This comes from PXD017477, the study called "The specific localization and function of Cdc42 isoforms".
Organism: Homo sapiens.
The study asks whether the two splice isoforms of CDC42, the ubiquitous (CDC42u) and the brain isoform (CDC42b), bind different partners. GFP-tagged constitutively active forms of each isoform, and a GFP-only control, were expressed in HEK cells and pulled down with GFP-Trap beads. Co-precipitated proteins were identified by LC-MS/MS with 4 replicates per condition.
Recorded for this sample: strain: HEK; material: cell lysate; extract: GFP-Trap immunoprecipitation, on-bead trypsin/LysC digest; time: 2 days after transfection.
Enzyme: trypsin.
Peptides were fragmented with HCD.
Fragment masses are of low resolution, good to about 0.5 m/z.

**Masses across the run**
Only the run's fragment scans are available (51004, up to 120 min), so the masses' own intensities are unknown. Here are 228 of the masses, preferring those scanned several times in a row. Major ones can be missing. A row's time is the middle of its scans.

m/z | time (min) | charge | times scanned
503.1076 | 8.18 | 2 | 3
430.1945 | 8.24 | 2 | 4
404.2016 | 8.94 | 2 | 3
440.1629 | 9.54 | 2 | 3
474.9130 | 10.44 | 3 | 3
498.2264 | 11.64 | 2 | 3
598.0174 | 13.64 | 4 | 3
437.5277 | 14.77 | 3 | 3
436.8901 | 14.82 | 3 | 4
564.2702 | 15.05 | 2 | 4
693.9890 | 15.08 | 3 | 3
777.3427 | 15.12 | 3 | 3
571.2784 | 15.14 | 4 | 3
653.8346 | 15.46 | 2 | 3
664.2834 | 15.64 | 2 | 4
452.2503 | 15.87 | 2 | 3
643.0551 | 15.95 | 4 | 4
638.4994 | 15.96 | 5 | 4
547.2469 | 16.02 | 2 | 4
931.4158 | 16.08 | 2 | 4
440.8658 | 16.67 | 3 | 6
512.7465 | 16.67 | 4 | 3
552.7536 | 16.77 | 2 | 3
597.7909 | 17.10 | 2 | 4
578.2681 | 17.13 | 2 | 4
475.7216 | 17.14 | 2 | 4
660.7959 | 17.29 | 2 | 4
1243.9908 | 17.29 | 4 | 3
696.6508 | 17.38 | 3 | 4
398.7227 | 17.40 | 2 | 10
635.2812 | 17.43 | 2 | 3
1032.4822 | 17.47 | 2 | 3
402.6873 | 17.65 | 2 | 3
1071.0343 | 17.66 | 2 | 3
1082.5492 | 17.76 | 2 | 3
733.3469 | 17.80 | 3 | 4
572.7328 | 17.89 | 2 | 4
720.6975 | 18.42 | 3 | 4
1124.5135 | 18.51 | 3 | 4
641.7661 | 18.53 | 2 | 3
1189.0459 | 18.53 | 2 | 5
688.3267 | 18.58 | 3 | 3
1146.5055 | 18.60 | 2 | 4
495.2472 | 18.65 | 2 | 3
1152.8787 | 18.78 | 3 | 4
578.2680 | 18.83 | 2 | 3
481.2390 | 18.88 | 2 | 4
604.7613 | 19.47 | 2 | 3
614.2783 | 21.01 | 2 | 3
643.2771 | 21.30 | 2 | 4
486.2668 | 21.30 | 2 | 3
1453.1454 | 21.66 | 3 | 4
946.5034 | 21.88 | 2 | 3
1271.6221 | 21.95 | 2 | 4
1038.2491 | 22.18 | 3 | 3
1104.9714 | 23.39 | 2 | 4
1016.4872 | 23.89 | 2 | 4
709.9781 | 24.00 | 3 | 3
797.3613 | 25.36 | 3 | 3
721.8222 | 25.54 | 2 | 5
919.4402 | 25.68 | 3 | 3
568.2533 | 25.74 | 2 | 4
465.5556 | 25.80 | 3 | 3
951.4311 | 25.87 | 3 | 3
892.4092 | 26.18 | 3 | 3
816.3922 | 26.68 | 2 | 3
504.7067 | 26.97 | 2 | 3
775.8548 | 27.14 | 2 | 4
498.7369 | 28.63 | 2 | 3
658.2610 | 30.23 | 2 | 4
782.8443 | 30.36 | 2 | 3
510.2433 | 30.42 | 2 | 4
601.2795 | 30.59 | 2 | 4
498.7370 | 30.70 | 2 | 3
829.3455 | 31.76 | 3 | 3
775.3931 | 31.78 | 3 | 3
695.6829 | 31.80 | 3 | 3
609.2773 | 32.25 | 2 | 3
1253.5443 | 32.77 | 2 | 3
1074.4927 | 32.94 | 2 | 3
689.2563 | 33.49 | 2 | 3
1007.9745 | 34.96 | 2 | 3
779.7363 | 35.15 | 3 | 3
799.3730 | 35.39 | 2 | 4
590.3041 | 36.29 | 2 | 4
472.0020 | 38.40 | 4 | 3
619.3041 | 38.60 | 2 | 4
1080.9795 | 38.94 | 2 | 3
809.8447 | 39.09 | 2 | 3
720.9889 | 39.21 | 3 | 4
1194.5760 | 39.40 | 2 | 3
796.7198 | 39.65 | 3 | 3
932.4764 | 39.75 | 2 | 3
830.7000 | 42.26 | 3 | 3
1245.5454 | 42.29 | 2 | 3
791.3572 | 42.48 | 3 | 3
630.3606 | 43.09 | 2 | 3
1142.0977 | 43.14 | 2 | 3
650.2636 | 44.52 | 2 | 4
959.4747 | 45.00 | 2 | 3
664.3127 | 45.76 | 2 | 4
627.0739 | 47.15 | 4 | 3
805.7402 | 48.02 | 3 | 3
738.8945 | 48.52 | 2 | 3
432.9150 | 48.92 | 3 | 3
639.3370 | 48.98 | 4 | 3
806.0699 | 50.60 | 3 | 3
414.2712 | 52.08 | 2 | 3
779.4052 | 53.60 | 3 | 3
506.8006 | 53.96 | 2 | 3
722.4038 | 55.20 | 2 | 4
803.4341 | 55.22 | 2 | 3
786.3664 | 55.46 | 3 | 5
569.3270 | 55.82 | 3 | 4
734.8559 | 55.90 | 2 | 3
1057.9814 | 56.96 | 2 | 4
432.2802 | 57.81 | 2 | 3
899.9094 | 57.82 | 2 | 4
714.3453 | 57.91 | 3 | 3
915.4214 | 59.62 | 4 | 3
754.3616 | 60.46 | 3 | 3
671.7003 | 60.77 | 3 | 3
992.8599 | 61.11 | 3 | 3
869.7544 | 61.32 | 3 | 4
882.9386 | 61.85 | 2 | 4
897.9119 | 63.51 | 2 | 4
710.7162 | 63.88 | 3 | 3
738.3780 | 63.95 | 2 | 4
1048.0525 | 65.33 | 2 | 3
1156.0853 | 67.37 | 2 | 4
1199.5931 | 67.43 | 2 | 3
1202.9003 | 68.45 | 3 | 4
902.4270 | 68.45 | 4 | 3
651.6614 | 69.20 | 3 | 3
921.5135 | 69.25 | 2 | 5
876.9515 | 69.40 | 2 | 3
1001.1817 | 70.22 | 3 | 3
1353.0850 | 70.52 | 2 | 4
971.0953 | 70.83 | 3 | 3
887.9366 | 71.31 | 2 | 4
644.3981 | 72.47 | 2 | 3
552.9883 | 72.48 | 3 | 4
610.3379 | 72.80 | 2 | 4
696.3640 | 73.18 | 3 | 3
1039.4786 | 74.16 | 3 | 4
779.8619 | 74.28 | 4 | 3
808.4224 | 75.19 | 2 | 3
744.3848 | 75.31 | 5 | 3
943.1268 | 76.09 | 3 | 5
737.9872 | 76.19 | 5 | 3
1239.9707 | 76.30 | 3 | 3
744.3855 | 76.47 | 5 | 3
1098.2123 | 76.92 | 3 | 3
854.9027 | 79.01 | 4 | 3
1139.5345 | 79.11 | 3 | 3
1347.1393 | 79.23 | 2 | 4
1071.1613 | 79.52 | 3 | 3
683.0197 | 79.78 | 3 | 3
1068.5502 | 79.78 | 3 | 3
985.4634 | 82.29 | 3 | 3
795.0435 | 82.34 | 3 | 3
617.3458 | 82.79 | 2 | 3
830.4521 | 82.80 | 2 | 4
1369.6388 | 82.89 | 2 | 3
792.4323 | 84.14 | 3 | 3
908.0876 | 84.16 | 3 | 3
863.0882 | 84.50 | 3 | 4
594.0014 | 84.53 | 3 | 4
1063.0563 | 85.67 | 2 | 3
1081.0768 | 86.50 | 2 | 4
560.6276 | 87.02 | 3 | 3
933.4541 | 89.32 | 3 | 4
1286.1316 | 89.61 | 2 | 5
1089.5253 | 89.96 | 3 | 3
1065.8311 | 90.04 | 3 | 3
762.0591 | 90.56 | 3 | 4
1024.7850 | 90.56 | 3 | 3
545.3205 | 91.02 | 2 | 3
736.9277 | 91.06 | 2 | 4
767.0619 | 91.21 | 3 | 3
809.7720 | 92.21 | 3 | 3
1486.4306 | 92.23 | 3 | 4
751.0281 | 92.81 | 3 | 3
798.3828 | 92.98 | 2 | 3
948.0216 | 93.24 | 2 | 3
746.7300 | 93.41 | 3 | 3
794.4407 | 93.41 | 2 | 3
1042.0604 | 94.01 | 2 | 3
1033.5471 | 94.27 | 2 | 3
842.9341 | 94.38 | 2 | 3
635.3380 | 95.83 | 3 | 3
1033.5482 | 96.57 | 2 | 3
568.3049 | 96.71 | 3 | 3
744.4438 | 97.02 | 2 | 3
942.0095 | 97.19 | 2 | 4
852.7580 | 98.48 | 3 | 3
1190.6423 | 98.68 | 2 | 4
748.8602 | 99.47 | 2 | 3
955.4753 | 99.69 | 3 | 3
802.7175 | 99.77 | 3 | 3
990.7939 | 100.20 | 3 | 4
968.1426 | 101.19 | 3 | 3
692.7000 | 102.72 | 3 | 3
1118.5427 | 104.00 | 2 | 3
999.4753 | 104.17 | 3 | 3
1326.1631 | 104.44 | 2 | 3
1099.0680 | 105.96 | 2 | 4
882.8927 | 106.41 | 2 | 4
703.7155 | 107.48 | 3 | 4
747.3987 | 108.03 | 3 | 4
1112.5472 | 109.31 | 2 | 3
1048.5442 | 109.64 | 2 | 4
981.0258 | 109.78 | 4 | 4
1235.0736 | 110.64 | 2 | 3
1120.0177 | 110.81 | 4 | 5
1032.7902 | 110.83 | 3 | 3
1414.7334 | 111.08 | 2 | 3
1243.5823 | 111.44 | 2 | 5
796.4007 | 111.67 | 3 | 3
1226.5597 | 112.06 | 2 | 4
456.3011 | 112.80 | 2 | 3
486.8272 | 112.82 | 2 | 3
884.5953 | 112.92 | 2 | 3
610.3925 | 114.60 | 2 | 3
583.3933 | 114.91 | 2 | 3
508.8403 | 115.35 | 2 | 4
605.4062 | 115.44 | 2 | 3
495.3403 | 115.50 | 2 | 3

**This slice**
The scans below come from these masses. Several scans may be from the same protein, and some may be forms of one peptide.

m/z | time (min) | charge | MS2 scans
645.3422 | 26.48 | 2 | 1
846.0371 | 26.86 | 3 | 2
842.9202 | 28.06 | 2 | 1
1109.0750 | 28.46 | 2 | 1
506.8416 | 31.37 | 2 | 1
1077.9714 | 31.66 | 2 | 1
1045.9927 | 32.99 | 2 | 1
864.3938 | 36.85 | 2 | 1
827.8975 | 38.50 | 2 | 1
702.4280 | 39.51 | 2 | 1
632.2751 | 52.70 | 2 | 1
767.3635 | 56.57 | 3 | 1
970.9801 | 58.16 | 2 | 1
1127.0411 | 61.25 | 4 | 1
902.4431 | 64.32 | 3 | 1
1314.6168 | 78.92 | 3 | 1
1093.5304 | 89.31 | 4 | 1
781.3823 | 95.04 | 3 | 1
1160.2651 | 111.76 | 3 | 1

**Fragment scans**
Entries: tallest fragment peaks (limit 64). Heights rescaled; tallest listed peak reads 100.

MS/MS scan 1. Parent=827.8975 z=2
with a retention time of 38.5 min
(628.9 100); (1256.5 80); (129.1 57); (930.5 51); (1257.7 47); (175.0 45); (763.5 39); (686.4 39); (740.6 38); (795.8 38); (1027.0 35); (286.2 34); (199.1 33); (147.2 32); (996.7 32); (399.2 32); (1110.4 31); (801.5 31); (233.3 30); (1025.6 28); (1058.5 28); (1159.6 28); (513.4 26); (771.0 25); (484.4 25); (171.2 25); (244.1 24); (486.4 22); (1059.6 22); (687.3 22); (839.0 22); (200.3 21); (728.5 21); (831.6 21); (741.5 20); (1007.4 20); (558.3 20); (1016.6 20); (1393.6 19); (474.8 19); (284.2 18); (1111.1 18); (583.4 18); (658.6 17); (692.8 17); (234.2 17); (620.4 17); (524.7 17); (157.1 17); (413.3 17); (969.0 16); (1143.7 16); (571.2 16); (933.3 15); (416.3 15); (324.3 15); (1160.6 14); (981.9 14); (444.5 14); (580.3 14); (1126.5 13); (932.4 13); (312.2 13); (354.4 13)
Fragment annotation: 175.0 is y1, 312.2 is y2, 413.3 is y3, 484.4 is y4, 583.4 is y5, 686.4 is y6, 801.5 is y7, 930.5 is y8, 1058.5 is y9, 1159.6 is y10, 1256.5 is y11, 628.9 is y11^2+, 171.2 is b2, 284.2 is b3, 399.2 is b4, 157.1 is y1-18, 580.3 is y10^2+ or b6-17, 687.3 is y6 13C, 1059.6 is y9 13C, 1160.6 is y10 13C, 1257.7 is y11 13C
ID: LGLDPTQEDCVATHR
Confidence in the match: 0.90
Could also be: none close

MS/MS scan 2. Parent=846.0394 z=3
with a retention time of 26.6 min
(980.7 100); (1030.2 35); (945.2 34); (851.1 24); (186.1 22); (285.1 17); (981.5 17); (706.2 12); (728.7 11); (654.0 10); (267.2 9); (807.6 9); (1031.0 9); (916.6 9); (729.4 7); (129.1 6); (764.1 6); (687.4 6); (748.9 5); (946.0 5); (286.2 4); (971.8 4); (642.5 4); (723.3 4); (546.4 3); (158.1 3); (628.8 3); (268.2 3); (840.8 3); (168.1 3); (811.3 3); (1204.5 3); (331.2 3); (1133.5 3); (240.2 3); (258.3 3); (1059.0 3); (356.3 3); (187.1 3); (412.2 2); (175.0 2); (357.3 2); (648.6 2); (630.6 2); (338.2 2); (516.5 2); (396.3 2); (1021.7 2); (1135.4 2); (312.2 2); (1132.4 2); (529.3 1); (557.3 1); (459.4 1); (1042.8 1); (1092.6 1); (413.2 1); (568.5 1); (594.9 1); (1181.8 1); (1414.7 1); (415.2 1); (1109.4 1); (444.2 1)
Fragment annotation: no ion series assigned
ID: no reliable match

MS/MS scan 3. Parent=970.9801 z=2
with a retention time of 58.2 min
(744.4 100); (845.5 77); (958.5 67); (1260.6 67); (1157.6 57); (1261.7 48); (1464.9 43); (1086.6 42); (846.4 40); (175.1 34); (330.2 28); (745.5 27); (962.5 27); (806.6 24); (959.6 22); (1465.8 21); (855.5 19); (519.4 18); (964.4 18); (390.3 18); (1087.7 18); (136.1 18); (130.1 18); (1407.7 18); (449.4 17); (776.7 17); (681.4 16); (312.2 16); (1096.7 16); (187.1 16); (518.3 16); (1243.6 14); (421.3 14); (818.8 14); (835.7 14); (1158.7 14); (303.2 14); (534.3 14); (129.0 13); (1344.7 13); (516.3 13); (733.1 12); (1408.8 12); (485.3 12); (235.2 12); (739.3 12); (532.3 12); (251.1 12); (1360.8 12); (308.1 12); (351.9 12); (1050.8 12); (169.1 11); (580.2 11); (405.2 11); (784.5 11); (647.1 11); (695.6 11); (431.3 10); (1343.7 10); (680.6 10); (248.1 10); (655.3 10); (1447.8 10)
Fragment annotation: 175.1 is y1, 303.2 is y2, 390.3 is y3, 518.3 is y4, 744.4 is y6, 845.5 is y7, 958.5 is y8, 1086.6 is y9, 1157.6 is y10, 1260.6 is y11, 1407.7 is y12, 1464.9 is y13, 733.1 is y13^2+, 806.6 is y14^2+, 330.2 is b3, 534.3 is b5, 681.4 is b6, 1243.6 is y11-17, 312.2 is b3-18, 516.3 is b5-18, 187.1 is a2, 745.5 is y6 13C, 846.4 is y7 13C, 959.6 is y8 13C, 1087.7 is y9 13C, 1158.7 is y10 13C, 1261.7 is y11 13C, 1408.8 is y12 13C, 1465.8 is y13 13C
ID: LTDFGFCAQITPEQSKR
Confidence in the match: 0.90
Could also be: none close

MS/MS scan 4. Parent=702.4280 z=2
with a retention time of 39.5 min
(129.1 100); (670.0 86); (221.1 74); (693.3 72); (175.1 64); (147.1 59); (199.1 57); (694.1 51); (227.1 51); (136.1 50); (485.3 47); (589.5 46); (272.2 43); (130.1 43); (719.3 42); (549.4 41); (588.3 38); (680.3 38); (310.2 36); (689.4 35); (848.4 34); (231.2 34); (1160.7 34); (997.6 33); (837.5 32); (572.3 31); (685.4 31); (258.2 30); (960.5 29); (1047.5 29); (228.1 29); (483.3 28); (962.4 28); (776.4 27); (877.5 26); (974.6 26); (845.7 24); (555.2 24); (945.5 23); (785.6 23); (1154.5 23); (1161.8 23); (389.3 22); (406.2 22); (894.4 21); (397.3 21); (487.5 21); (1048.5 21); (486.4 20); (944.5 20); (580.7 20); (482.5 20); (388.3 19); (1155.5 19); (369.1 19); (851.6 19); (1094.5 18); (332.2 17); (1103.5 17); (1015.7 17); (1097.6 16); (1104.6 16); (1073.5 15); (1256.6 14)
Fragment annotation: 175.1 is y1, 272.2 is y2, 483.3 is y4, 837.5 is y7, 894.4 is y8, 589.5 is y11^2+, 227.1 is b2, 397.3 is b4, 877.5 is y8-17, 1047.5 is y10-17, 549.4 is b6-18, 199.1 is a2, 482.5 is a5, 693.3 is precursor-18^2+, 1048.5 is y10-17 13C
ID: ILLGLGTPRPNPR
Confidence in the match: 0.99
Could also be: none close

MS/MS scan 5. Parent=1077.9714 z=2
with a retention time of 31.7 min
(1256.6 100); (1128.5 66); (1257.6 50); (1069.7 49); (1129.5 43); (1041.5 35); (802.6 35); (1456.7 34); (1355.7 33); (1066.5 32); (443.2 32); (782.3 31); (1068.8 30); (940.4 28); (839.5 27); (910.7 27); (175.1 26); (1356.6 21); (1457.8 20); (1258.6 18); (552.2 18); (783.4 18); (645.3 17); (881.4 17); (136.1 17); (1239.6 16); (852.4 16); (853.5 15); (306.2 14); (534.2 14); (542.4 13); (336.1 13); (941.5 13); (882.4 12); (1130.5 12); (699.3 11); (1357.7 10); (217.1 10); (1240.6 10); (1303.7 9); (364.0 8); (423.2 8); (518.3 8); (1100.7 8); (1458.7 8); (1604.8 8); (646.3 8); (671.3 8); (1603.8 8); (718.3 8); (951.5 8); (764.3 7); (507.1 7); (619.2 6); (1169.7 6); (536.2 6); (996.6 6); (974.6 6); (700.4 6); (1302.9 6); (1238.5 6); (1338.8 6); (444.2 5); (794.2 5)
Fragment annotation: 175.1 is y1, 306.2 is y2, 443.2 is y3, 542.4 is y4, 645.3 is y5, 839.5 is y7, 940.4 is y8, 1041.5 is y9, 1128.5 is y10, 1256.6 is y11, 1355.7 is y12, 1456.7 is y13, 1603.8 is y14, 802.6 is y14^2+, 910.7 is y16^2+, 996.6 is y18^2+, 336.1 is b3, 423.2 is b4, 552.2 is b5, 699.3 is b6, 764.3 is y6-18, 1238.5 is y11-18, 1239.6 is y11-17, 534.2 is b5-18, 881.4 is b8-18, 671.3 is a6, 782.3 is y6 or b7-18, 1068.8 is precursor-18^2+, 444.2 is y3 13C, 646.3 is y5 13C, 700.4 is b6 13C, 882.4 is b8-18 13C, 941.5 is y8 13C, 1129.5 is y10 13C, 1240.6 is y11-17 13C, 1257.6 is y11 13C, 1356.6 is y12 13C, 1457.8 is y13 13C, 1604.8 is y14 13C
ID: YGDSEFTVQSTTGHCVHMR
Confidence in the match: 0.90
Could also be: none close

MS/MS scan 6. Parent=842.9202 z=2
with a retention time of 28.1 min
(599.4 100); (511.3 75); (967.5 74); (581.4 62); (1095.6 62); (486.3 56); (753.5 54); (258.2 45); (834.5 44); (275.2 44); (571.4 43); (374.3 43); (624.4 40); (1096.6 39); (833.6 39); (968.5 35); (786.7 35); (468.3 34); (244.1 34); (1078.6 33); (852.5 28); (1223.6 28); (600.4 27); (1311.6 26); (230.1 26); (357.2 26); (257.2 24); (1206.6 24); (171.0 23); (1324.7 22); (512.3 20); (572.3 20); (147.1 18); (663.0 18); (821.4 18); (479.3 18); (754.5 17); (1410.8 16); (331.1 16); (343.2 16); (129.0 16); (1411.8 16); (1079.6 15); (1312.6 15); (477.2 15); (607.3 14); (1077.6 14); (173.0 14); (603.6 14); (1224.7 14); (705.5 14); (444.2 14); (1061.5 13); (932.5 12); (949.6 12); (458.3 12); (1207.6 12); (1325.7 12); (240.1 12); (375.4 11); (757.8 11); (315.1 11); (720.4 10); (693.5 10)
Fragment annotation: 147.1 is y1, 275.2 is y2, 374.3 is y3, 511.3 is y4, 624.4 is y5, 753.5 is y6, 852.5 is y7, 967.5 is y8, 1095.6 is y9, 1223.6 is y10, 1324.7 is y11, 663.0 is y11^2+, 786.7 is y14^2+, 171.0 is b2, 258.2 is b3, 932.5 is b9, 1061.5 is b10, 1311.6 is b12, 1410.8 is b13, 257.2 is y2-18, 357.2 is y3-17, 607.3 is y5-17, 949.6 is y8-18, 1077.6 is y9-18, 1078.6 is y9-17, 1206.6 is y10-17, 240.1 is b3-18, 343.2 is b4-18, 444.2 is b5-18, 230.1 is a3, 833.6 is precursor-18^2+, 375.4 is y3 13C, 512.3 is y4 13C, 754.5 is y6 13C, 968.5 is y8 13C, 1079.6 is y9-17 13C, 1096.6 is y9 13C, 1207.6 is y10-17 13C, 1224.7 is y10 13C, 1312.6 is b12 13C, 1325.7 is y11 13C, 1411.8 is b13 13C
ID: IGSCTQQDVELHVQK
Confidence in the match: 0.90
Could also be: none close

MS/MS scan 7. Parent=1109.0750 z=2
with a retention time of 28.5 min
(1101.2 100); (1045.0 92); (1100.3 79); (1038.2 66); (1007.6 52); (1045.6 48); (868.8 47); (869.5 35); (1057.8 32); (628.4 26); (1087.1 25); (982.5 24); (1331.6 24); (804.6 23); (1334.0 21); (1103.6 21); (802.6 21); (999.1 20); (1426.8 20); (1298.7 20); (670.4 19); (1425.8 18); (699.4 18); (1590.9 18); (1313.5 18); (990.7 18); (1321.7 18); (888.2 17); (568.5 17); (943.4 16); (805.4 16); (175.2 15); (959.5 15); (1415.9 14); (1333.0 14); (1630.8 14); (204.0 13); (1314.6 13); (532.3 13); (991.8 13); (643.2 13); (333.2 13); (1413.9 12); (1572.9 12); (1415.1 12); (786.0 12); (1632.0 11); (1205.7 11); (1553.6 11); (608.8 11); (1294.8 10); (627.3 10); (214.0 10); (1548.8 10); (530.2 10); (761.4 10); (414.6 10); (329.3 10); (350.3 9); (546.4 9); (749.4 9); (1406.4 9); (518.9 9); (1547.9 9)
Fragment annotation: 204.0 is y2, 333.2 is y3, 1331.6 is y13, 1547.9 is y15, 329.3 is b3, 670.4 is b6, 943.4 is b9, 1007.6 is b19^2+, 869.5 is b8-17, 1572.9 is a15, 1100.3 is precursor-18^2+, 1548.8 is y15 13C
ID: RATVLESEGTRESAINVAEGK
Confidence in the match: 0.90
Could also be: none close

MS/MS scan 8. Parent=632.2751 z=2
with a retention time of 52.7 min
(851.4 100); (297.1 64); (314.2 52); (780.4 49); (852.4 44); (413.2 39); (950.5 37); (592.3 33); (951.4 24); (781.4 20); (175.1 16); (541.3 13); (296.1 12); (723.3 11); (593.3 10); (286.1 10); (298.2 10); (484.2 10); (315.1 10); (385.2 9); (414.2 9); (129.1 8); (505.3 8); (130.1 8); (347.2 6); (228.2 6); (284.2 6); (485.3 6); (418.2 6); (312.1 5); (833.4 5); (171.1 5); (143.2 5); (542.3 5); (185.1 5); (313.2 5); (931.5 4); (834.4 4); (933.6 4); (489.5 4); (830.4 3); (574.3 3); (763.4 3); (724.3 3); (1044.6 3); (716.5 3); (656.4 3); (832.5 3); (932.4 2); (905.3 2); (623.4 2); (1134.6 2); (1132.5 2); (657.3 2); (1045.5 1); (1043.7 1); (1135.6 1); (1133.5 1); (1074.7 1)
Fragment annotation: no ion series assigned
ID: no peptide assigned

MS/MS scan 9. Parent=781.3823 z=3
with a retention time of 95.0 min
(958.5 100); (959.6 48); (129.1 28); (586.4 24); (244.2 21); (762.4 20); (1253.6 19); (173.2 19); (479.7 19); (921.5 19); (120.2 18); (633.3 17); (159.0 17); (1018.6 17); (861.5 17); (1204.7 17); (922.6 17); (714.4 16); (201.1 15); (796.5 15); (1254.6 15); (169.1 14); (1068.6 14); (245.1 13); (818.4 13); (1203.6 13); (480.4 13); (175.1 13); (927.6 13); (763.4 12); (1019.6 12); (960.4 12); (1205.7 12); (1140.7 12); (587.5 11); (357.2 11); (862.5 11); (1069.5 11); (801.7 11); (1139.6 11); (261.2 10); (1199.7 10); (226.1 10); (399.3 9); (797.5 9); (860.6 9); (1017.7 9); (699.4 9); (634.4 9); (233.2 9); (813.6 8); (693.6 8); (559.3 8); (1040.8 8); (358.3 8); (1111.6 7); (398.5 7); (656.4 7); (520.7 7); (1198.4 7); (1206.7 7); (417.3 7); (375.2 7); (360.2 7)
Fragment annotation: 175.1 is y1, 417.3 is y3, 633.3 is y5, 762.4 is y6, 861.5 is y7, 958.5 is y8, 1203.6 is y10, 818.4 is b8, 921.5 is b9, 1068.6 is b10, 1139.6 is b11, 1253.6 is b12, 169.1 is b2-17, 559.3 is b5-18, 1111.6 is a11, 120.2 is imm F, 763.4 is y6 13C, 862.5 is y7 13C, 959.6 is y8 13C, 1069.5 is b10 13C, 1254.6 is b12 13C
ID: KGPFFGLACFANMPVESELER
Confidence in the match: 0.90
Could also be: none close

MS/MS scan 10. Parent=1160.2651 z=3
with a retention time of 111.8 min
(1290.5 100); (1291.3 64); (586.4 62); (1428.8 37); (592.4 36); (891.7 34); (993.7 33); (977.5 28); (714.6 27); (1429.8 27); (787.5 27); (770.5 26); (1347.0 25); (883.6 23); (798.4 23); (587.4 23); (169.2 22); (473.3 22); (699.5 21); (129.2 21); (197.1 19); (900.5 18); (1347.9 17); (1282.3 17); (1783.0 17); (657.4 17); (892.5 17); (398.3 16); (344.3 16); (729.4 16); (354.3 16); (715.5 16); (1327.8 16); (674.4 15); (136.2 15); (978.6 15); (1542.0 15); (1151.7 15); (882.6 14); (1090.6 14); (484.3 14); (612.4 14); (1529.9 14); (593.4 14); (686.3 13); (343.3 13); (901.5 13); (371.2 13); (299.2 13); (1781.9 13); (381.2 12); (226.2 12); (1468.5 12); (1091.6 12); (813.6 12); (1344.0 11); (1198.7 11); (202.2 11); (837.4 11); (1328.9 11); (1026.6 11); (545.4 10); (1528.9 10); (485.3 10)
Fragment annotation: 592.4 is y5, 729.4 is y6, 977.5 is y8, 1090.6 is y9, 1428.8 is y12, 1781.9 is y16, 891.7 is y16^2+, 699.5 is y19^3+, 1290.5 is y24^2+, 1347.0 is y25^2+, 202.2 is b2, 299.2 is b3, 398.3 is b4, 545.4 is b5, 674.4 is b6, 787.5 is b7, 900.5 is b8, 129.2 is y1-18, 381.2 is b4-17, 657.4 is b6-17, 883.6 is b8-17, 882.6 is b8-18 or y16-18^2+, 593.4 is y5 13C, 901.5 is b8 13C, 978.6 is y8 13C, 1091.6 is y9 13C, 1429.8 is y12 13C, 1783.0 is y16 13C
ID: NSPVFELLPCGIIQGEPGAQPQLITFHPSFNK
Confidence in the match: 0.90
Could also be: none close

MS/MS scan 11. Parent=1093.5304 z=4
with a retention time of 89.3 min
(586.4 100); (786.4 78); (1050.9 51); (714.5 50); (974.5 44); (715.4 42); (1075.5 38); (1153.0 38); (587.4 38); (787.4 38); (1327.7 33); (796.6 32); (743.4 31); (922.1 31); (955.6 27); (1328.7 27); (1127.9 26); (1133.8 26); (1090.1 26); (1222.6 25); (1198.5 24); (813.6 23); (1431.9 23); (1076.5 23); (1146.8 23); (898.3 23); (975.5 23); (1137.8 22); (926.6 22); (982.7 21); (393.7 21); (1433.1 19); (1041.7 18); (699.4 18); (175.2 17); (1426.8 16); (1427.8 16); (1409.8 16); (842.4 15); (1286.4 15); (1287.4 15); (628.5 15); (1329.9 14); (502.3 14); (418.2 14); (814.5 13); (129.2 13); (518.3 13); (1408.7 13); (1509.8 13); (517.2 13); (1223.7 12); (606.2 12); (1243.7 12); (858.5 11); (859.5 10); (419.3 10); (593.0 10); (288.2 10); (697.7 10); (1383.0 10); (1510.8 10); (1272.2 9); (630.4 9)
Fragment annotation: 175.2 is y1, 786.4 is y6, 393.7 is y6^2+, 974.5 is y8, 1075.5 is y9, 1222.6 is y10, 1408.7 is y12, 1286.4 is y34^3+, 606.2 is b10^2+, 1137.8 is b19^2+, 922.1 is b24^3+, 1050.9 is b28^3+, 898.3 is b23^3+ or y16^2+, 1431.9 is y25^2+ or b25^2+, 1509.8 is b13 or y13, 787.4 is y6 13C, 975.5 is y8 13C, 1076.5 is y9 13C, 1223.7 is y10 13C
ID: KEKERPEISLPSDFEHTIHVGFDAVTGEFTGMPEQWAR
Confidence in the match: 0.90
Could also be: none close

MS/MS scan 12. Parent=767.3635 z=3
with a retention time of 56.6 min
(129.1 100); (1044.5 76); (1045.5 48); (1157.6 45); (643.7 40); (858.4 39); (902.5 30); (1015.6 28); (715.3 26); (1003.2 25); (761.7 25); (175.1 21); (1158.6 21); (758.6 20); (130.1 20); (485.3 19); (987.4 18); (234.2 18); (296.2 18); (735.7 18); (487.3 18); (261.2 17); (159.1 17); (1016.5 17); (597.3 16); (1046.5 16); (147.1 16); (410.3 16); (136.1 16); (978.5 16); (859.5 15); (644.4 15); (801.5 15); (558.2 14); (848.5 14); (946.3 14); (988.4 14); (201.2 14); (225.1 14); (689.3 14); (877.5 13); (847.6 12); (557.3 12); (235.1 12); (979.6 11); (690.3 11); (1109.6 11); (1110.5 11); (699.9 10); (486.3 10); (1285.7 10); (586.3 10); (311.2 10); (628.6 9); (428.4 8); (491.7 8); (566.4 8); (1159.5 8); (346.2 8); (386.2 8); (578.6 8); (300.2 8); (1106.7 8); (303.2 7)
Fragment annotation: 175.1 is y1, 597.3 is y5, 801.5 is y7, 858.4 is y8, 987.4 is y9, 1044.5 is y10, 1157.6 is y11, 1285.7 is y12, 643.7 is y12^2+, 699.9 is y13^2+, 946.3 is y17^2+, 1003.2 is y18^2+, 159.1 is b2, 296.2 is b3, 410.3 is b4, 557.3 is b5, 644.4 is b6, 902.5 is b8, 1015.6 is b9, 761.7 is precursor-18^3+, 136.1 is imm Y, 859.5 is y8 13C, 988.4 is y9 13C, 1016.5 is b9 13C, 1045.5 is y10 13C, 1158.6 is y11 13C
ID: GTHNFSEELKIGEGGFGCVYR
Confidence in the match: 0.90
Could also be: none close

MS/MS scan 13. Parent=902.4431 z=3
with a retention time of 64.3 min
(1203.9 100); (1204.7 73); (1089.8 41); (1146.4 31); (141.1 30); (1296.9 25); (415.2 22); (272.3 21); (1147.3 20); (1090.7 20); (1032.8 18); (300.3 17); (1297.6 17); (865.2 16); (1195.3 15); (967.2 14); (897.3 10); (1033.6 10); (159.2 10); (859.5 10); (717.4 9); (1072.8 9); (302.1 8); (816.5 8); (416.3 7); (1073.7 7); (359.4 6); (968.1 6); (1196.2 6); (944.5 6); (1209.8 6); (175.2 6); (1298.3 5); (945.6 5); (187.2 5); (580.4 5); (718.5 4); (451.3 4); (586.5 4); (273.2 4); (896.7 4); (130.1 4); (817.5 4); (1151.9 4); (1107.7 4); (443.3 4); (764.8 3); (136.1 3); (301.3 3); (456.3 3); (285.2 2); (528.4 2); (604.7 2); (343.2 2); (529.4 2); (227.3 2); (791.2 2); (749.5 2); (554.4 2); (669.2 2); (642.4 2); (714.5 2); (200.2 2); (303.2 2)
Fragment annotation: 175.2 is y1, 451.3 is y3, 580.4 is y4, 717.4 is y5, 359.4 is y5^2+, 816.5 is y6, 944.5 is y7, 1107.7 is y8, 967.2 is y15^2+, 1032.8 is y16^2+, 1089.8 is y17^2+, 1146.4 is y18^2+, 1203.9 is y19^2+, 1296.9 is y20^2+, 300.3 is b2, 415.2 is b3, 528.4 is b4, 642.4 is b5, 1209.8 is b19^2+, 272.3 is a2, 896.7 is precursor-18^3+, 136.1 is imm Y, 159.2 is imm W, 416.3 is b3 13C, 718.5 is y5 13C, 817.5 is y6 13C
ID: IWDLNMENRPVETYQVHEYLR
Confidence in the match: 0.99
Could also be: none close

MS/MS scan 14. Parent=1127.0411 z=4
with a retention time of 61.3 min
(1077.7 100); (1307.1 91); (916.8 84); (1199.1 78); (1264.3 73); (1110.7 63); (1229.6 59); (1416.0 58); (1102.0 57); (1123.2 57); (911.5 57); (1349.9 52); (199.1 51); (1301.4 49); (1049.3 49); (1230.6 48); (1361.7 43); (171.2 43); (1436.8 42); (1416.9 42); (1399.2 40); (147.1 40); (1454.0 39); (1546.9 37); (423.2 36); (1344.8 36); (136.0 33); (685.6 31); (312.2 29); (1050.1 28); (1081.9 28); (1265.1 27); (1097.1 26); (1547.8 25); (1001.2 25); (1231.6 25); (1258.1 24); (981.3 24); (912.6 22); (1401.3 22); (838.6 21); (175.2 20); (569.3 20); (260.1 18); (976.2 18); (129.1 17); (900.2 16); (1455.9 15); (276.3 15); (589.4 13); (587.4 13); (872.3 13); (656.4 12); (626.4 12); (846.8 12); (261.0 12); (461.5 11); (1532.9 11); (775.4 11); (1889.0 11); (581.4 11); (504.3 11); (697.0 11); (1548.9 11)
Fragment annotation: 147.1 is y1, 260.1 is y2, 423.2 is y3, 685.6 is y5, 911.5 is y7, 589.4 is y9^2+, 697.0 is y11^2+, 1097.1 is y27^3+, 199.1 is b2, 312.2 is b3, 587.4 is b5, 1258.1 is b21^2+, 872.3 is b22^3+, 1361.7 is b34^3+, 1416.0 is b35^3+, 129.1 is y1-18, 569.3 is b5-18, 1110.7 is b19-18^2+, 171.2 is a2, 1264.3 is y10 or y31^3+, 136.0 is imm Y, 912.6 is y7 13C
ID: VVIFQQEQENKIQSHSRGEYNVYSTFQSHEPEFDYLK via the M+1 peak
Confidence in the match: 0.50
Could also be: VVIFQQEQENKIQSHSRGEYNVYSTFQ(+0.98)SHEPEFDYLK (prob. 0.15); VVIFQQEQEN(+0.98)KIQSHSRGEYNVYSTFQSHEPEFDYLK (prob. 0.05)

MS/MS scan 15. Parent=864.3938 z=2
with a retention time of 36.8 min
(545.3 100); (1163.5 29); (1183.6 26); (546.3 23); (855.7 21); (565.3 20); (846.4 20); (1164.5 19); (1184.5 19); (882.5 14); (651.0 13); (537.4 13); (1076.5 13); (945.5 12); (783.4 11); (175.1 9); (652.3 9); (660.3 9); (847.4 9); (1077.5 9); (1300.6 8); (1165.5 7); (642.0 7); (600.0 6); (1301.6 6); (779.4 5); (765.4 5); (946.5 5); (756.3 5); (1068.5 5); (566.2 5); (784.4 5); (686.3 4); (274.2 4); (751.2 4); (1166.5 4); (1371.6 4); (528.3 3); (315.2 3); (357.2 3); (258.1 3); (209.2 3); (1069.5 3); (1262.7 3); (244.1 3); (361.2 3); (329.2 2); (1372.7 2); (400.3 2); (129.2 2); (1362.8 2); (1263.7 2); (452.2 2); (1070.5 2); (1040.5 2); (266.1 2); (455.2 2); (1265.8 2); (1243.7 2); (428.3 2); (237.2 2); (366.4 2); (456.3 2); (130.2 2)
Fragment annotation: 175.1 is y1, 361.2 is y3, 545.3 is y5, 660.3 is y6, 846.4 is y7, 945.5 is y8, 1076.5 is y9, 1163.5 is y10, 1300.6 is y11, 651.0 is y11^2+, 1371.6 is y12, 686.3 is y12^2+, 779.4 is y14^2+, 357.2 is b4, 428.3 is b5, 565.3 is b6, 652.3 is b7, 783.4 is b8, 882.5 is b9, 1068.5 is b10, 1183.6 is b11, 528.3 is y5-17, 642.0 is y11-18^2+, 765.4 is b8-18, 1262.7 is b12-18, 329.2 is a4, 400.3 is a5, 537.4 is a6, 855.7 is precursor-18^2+, 546.3 is y5 13C, 566.2 is b6 13C, 784.4 is b8 13C, 847.4 is y7 13C, 946.5 is y8 13C, 1069.5 is b10 13C, 1077.5 is y9 13C, 1164.5 is y10 13C, 1184.5 is b11 13C, 1263.7 is b12-18 13C, 1301.6 is y11 13C, 1372.7 is y12 13C
ID: LGGEAHSMVWDPSGER
Confidence in the match: 0.99
Could also be: none close

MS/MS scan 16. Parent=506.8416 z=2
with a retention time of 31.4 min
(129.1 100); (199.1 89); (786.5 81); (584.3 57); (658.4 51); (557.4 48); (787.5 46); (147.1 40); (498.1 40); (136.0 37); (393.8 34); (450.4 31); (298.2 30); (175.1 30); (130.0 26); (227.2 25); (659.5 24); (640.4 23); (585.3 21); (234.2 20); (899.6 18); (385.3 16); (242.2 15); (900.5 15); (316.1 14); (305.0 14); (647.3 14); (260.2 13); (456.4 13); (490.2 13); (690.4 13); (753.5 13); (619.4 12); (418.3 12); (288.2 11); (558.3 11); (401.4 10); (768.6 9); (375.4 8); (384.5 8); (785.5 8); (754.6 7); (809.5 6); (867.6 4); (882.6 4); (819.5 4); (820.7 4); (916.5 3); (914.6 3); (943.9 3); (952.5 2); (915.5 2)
Fragment annotation: 147.1 is y1, 260.2 is y2, 557.4 is y5, 658.4 is y6, 786.5 is y7, 393.8 is y7^2+, 899.6 is y8, 450.4 is y8^2+, 227.2 is b2, 456.4 is b4, 640.4 is b6, 753.5 is b7, 129.1 is y1-18, 242.2 is y2-18, 768.6 is y7-18, 882.6 is y8-17, 199.1 is a2, 498.1 is precursor-18^2+, 558.3 is y5 13C, 659.5 is y6 13C, 754.6 is b7 13C, 787.5 is y7 13C
ID: ILKTPSILK
Confidence in the match: 0.99
Could also be: none close

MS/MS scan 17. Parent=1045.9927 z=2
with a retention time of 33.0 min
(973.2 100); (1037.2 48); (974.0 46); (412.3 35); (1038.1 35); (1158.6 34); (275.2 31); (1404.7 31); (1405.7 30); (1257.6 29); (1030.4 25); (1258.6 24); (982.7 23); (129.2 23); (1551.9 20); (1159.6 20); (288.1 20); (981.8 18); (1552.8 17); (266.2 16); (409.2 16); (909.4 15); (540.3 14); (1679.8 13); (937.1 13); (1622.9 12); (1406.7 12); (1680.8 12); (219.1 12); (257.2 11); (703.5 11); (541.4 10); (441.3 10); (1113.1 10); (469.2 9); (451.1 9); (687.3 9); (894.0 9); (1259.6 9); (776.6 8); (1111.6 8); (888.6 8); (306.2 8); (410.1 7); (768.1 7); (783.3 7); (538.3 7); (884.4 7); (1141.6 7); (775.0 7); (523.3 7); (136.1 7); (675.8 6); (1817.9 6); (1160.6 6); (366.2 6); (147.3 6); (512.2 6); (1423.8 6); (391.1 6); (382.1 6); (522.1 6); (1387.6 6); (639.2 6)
Fragment annotation: 147.3 is y1, 275.2 is y2, 412.3 is y3, 541.4 is y4, 1030.4 is y8, 1158.6 is y9, 1257.6 is y10, 1404.7 is y11, 1551.9 is y12, 776.6 is y12^2+, 1622.9 is y13, 937.1 is y15^2+, 219.1 is b2, 306.2 is b3, 469.2 is b4, 540.3 is b5, 687.3 is b6, 1679.8 is b14, 973.2 is b16^2+, 129.2 is y1-18, 257.2 is y2-18, 1141.6 is y9-17, 1387.6 is y11-17, 288.1 is b3-18, 451.1 is b4-18, 522.1 is b5-18, 441.3 is a4, 512.2 is a5, 1037.2 is precursor-18^2+, 136.1 is imm Y, 1159.6 is y9 13C, 1258.6 is y10 13C, 1405.7 is y11 13C, 1552.8 is y12 13C, 1680.8 is b14 13C
ID: MSSYAFFVQTCREEHKK
Confidence in the match: 0.90
Could also be: none close

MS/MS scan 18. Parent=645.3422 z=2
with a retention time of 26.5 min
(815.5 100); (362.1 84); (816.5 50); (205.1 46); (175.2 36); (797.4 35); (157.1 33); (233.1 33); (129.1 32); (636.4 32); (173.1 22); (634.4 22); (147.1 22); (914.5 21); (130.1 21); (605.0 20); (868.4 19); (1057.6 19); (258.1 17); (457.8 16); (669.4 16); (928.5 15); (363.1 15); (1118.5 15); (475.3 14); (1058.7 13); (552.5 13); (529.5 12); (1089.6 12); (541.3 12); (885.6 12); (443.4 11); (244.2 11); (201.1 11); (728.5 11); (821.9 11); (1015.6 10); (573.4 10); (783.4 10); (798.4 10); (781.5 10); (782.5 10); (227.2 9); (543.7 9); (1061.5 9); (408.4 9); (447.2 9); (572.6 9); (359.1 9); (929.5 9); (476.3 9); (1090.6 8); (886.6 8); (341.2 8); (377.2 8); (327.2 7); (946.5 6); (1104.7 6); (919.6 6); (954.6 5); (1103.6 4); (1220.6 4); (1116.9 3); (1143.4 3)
Fragment annotation: 147.1 is y1, 815.5 is y7, 928.5 is y8, 1057.6 is y9, 529.5 is y9^2+, 233.1 is b2, 362.1 is b3, 1015.6 is b9, 129.1 is y1-18, 258.1 is y2-17, 797.4 is b7-18, 205.1 is a2, 447.2 is a4, 408.4 is y7^2+ or b7^2+, 475.3 is y4 or b4, 636.4 is precursor-18^2+, 363.1 is b3 13C, 816.5 is y7 13C, 929.5 is y8 13C, 1058.7 is y9 13C
ID: TMEIPKDSLQK
Confidence in the match: 0.99
Could also be: none close

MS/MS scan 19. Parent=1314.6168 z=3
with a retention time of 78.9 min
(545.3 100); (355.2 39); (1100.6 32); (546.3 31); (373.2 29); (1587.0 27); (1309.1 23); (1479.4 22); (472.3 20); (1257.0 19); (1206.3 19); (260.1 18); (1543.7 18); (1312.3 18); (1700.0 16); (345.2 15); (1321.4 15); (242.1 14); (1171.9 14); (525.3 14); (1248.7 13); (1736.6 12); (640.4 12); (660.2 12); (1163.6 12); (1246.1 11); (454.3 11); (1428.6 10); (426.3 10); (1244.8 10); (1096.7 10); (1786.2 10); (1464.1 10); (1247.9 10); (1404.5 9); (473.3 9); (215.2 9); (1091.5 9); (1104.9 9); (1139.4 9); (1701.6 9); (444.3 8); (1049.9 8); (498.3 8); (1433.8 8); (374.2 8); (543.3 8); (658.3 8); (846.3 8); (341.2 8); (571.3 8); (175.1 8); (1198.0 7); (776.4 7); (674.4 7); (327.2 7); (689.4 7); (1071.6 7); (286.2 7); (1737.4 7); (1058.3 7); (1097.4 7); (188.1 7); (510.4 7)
Compared with scan 15, this peptide measures about 2214.06 Da heavier. The peaks in common include scan 15's y1, y5, y6, y7 and y10.
Fragment annotation: 175.1 is y1, 545.3 is y5, 660.2 is y6, 846.3 is y7, 1163.6 is y10, 1206.3 is y22^2+, 260.1 is b3, 373.2 is b4, 472.3 is b5, 543.3 is b6, 658.3 is b7, 1433.8 is b28^2+, 286.2 is y2-18, 242.1 is b3-18, 355.2 is b4-18, 454.3 is b5-18, 525.3 is b6-18, 640.4 is b7-18, 345.2 is a4, 444.3 is a5, 1257.0 is y23^2+ or b36^3+, 374.2 is b4 13C, 546.3 is y5 13C
ID: SATIVADLSETTIQTPDGEERLGGEAHSMVWDPSGER
Confidence in the match: 0.90
Could also be: none close

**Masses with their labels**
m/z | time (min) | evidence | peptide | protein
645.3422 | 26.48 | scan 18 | TMEIPKDSLQK | ACAD10
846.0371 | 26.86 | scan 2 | no label | -
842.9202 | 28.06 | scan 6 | IGSCTQQDVELHVQK | DARS1
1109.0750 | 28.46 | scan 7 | RATVLESEGTRESAINVAEGK | STOML2
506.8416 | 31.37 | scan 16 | ILKTPSILK | DERL2
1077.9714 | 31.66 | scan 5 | YGDSEFTVQSTTGHCVHMR | HNRNPF
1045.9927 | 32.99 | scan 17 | MSSYAFFVQTCREEHKK | HMGB1 (or a close relative)
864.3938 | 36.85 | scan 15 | LGGEAHSMVWDPSGER | AAAS
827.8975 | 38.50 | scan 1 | LGLDPTQEDCVATHR | HK2
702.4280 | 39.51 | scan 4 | ILLGLGTPRPNPR | TSC2
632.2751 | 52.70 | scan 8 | no label | -
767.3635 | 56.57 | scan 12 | GTHNFSEELKIGEGGFGCVYR | IRAK1
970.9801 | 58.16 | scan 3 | LTDFGFCAQITPEQSKR | PAK1 (or a close relative)
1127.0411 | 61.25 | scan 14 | VVIFQQEQENKIQSHSRGEYNVYSTFQSHEPEFDYLK via the M+1 peak (uncertain) | PPP2R2A, if the peptide is right
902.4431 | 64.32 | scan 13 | IWDLNMENRPVETYQVHEYLR | PPP2R2A
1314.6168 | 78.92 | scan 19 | SATIVADLSETTIQTPDGEERLGGEAHSMVWDPSGER | AAAS
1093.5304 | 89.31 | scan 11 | KEKERPEISLPSDFEHTIHVGFDAVTGEFTGMPEQWAR | PAK1
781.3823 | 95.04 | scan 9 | KGPFFGLACFANMPVESELER | DENND11
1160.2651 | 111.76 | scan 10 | NSPVFELLPCGIIQGEPGAQPQLITFHPSFNK | AAAS

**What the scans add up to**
- Scans 3 and 11: 2 peptides of Serine/threonine-protein kinase PAK 1 (PAK1, Q13153). These scans cover residues 68-105 and 405-421 of its 545 residues. 1 of the peptides could also come from a close relative.
- Scans 10, 15 and 19: 3 peptides of Aladin (AAAS, Q9NRG9). These scans cover residues 374-410 and 435-466 of its 546 residues.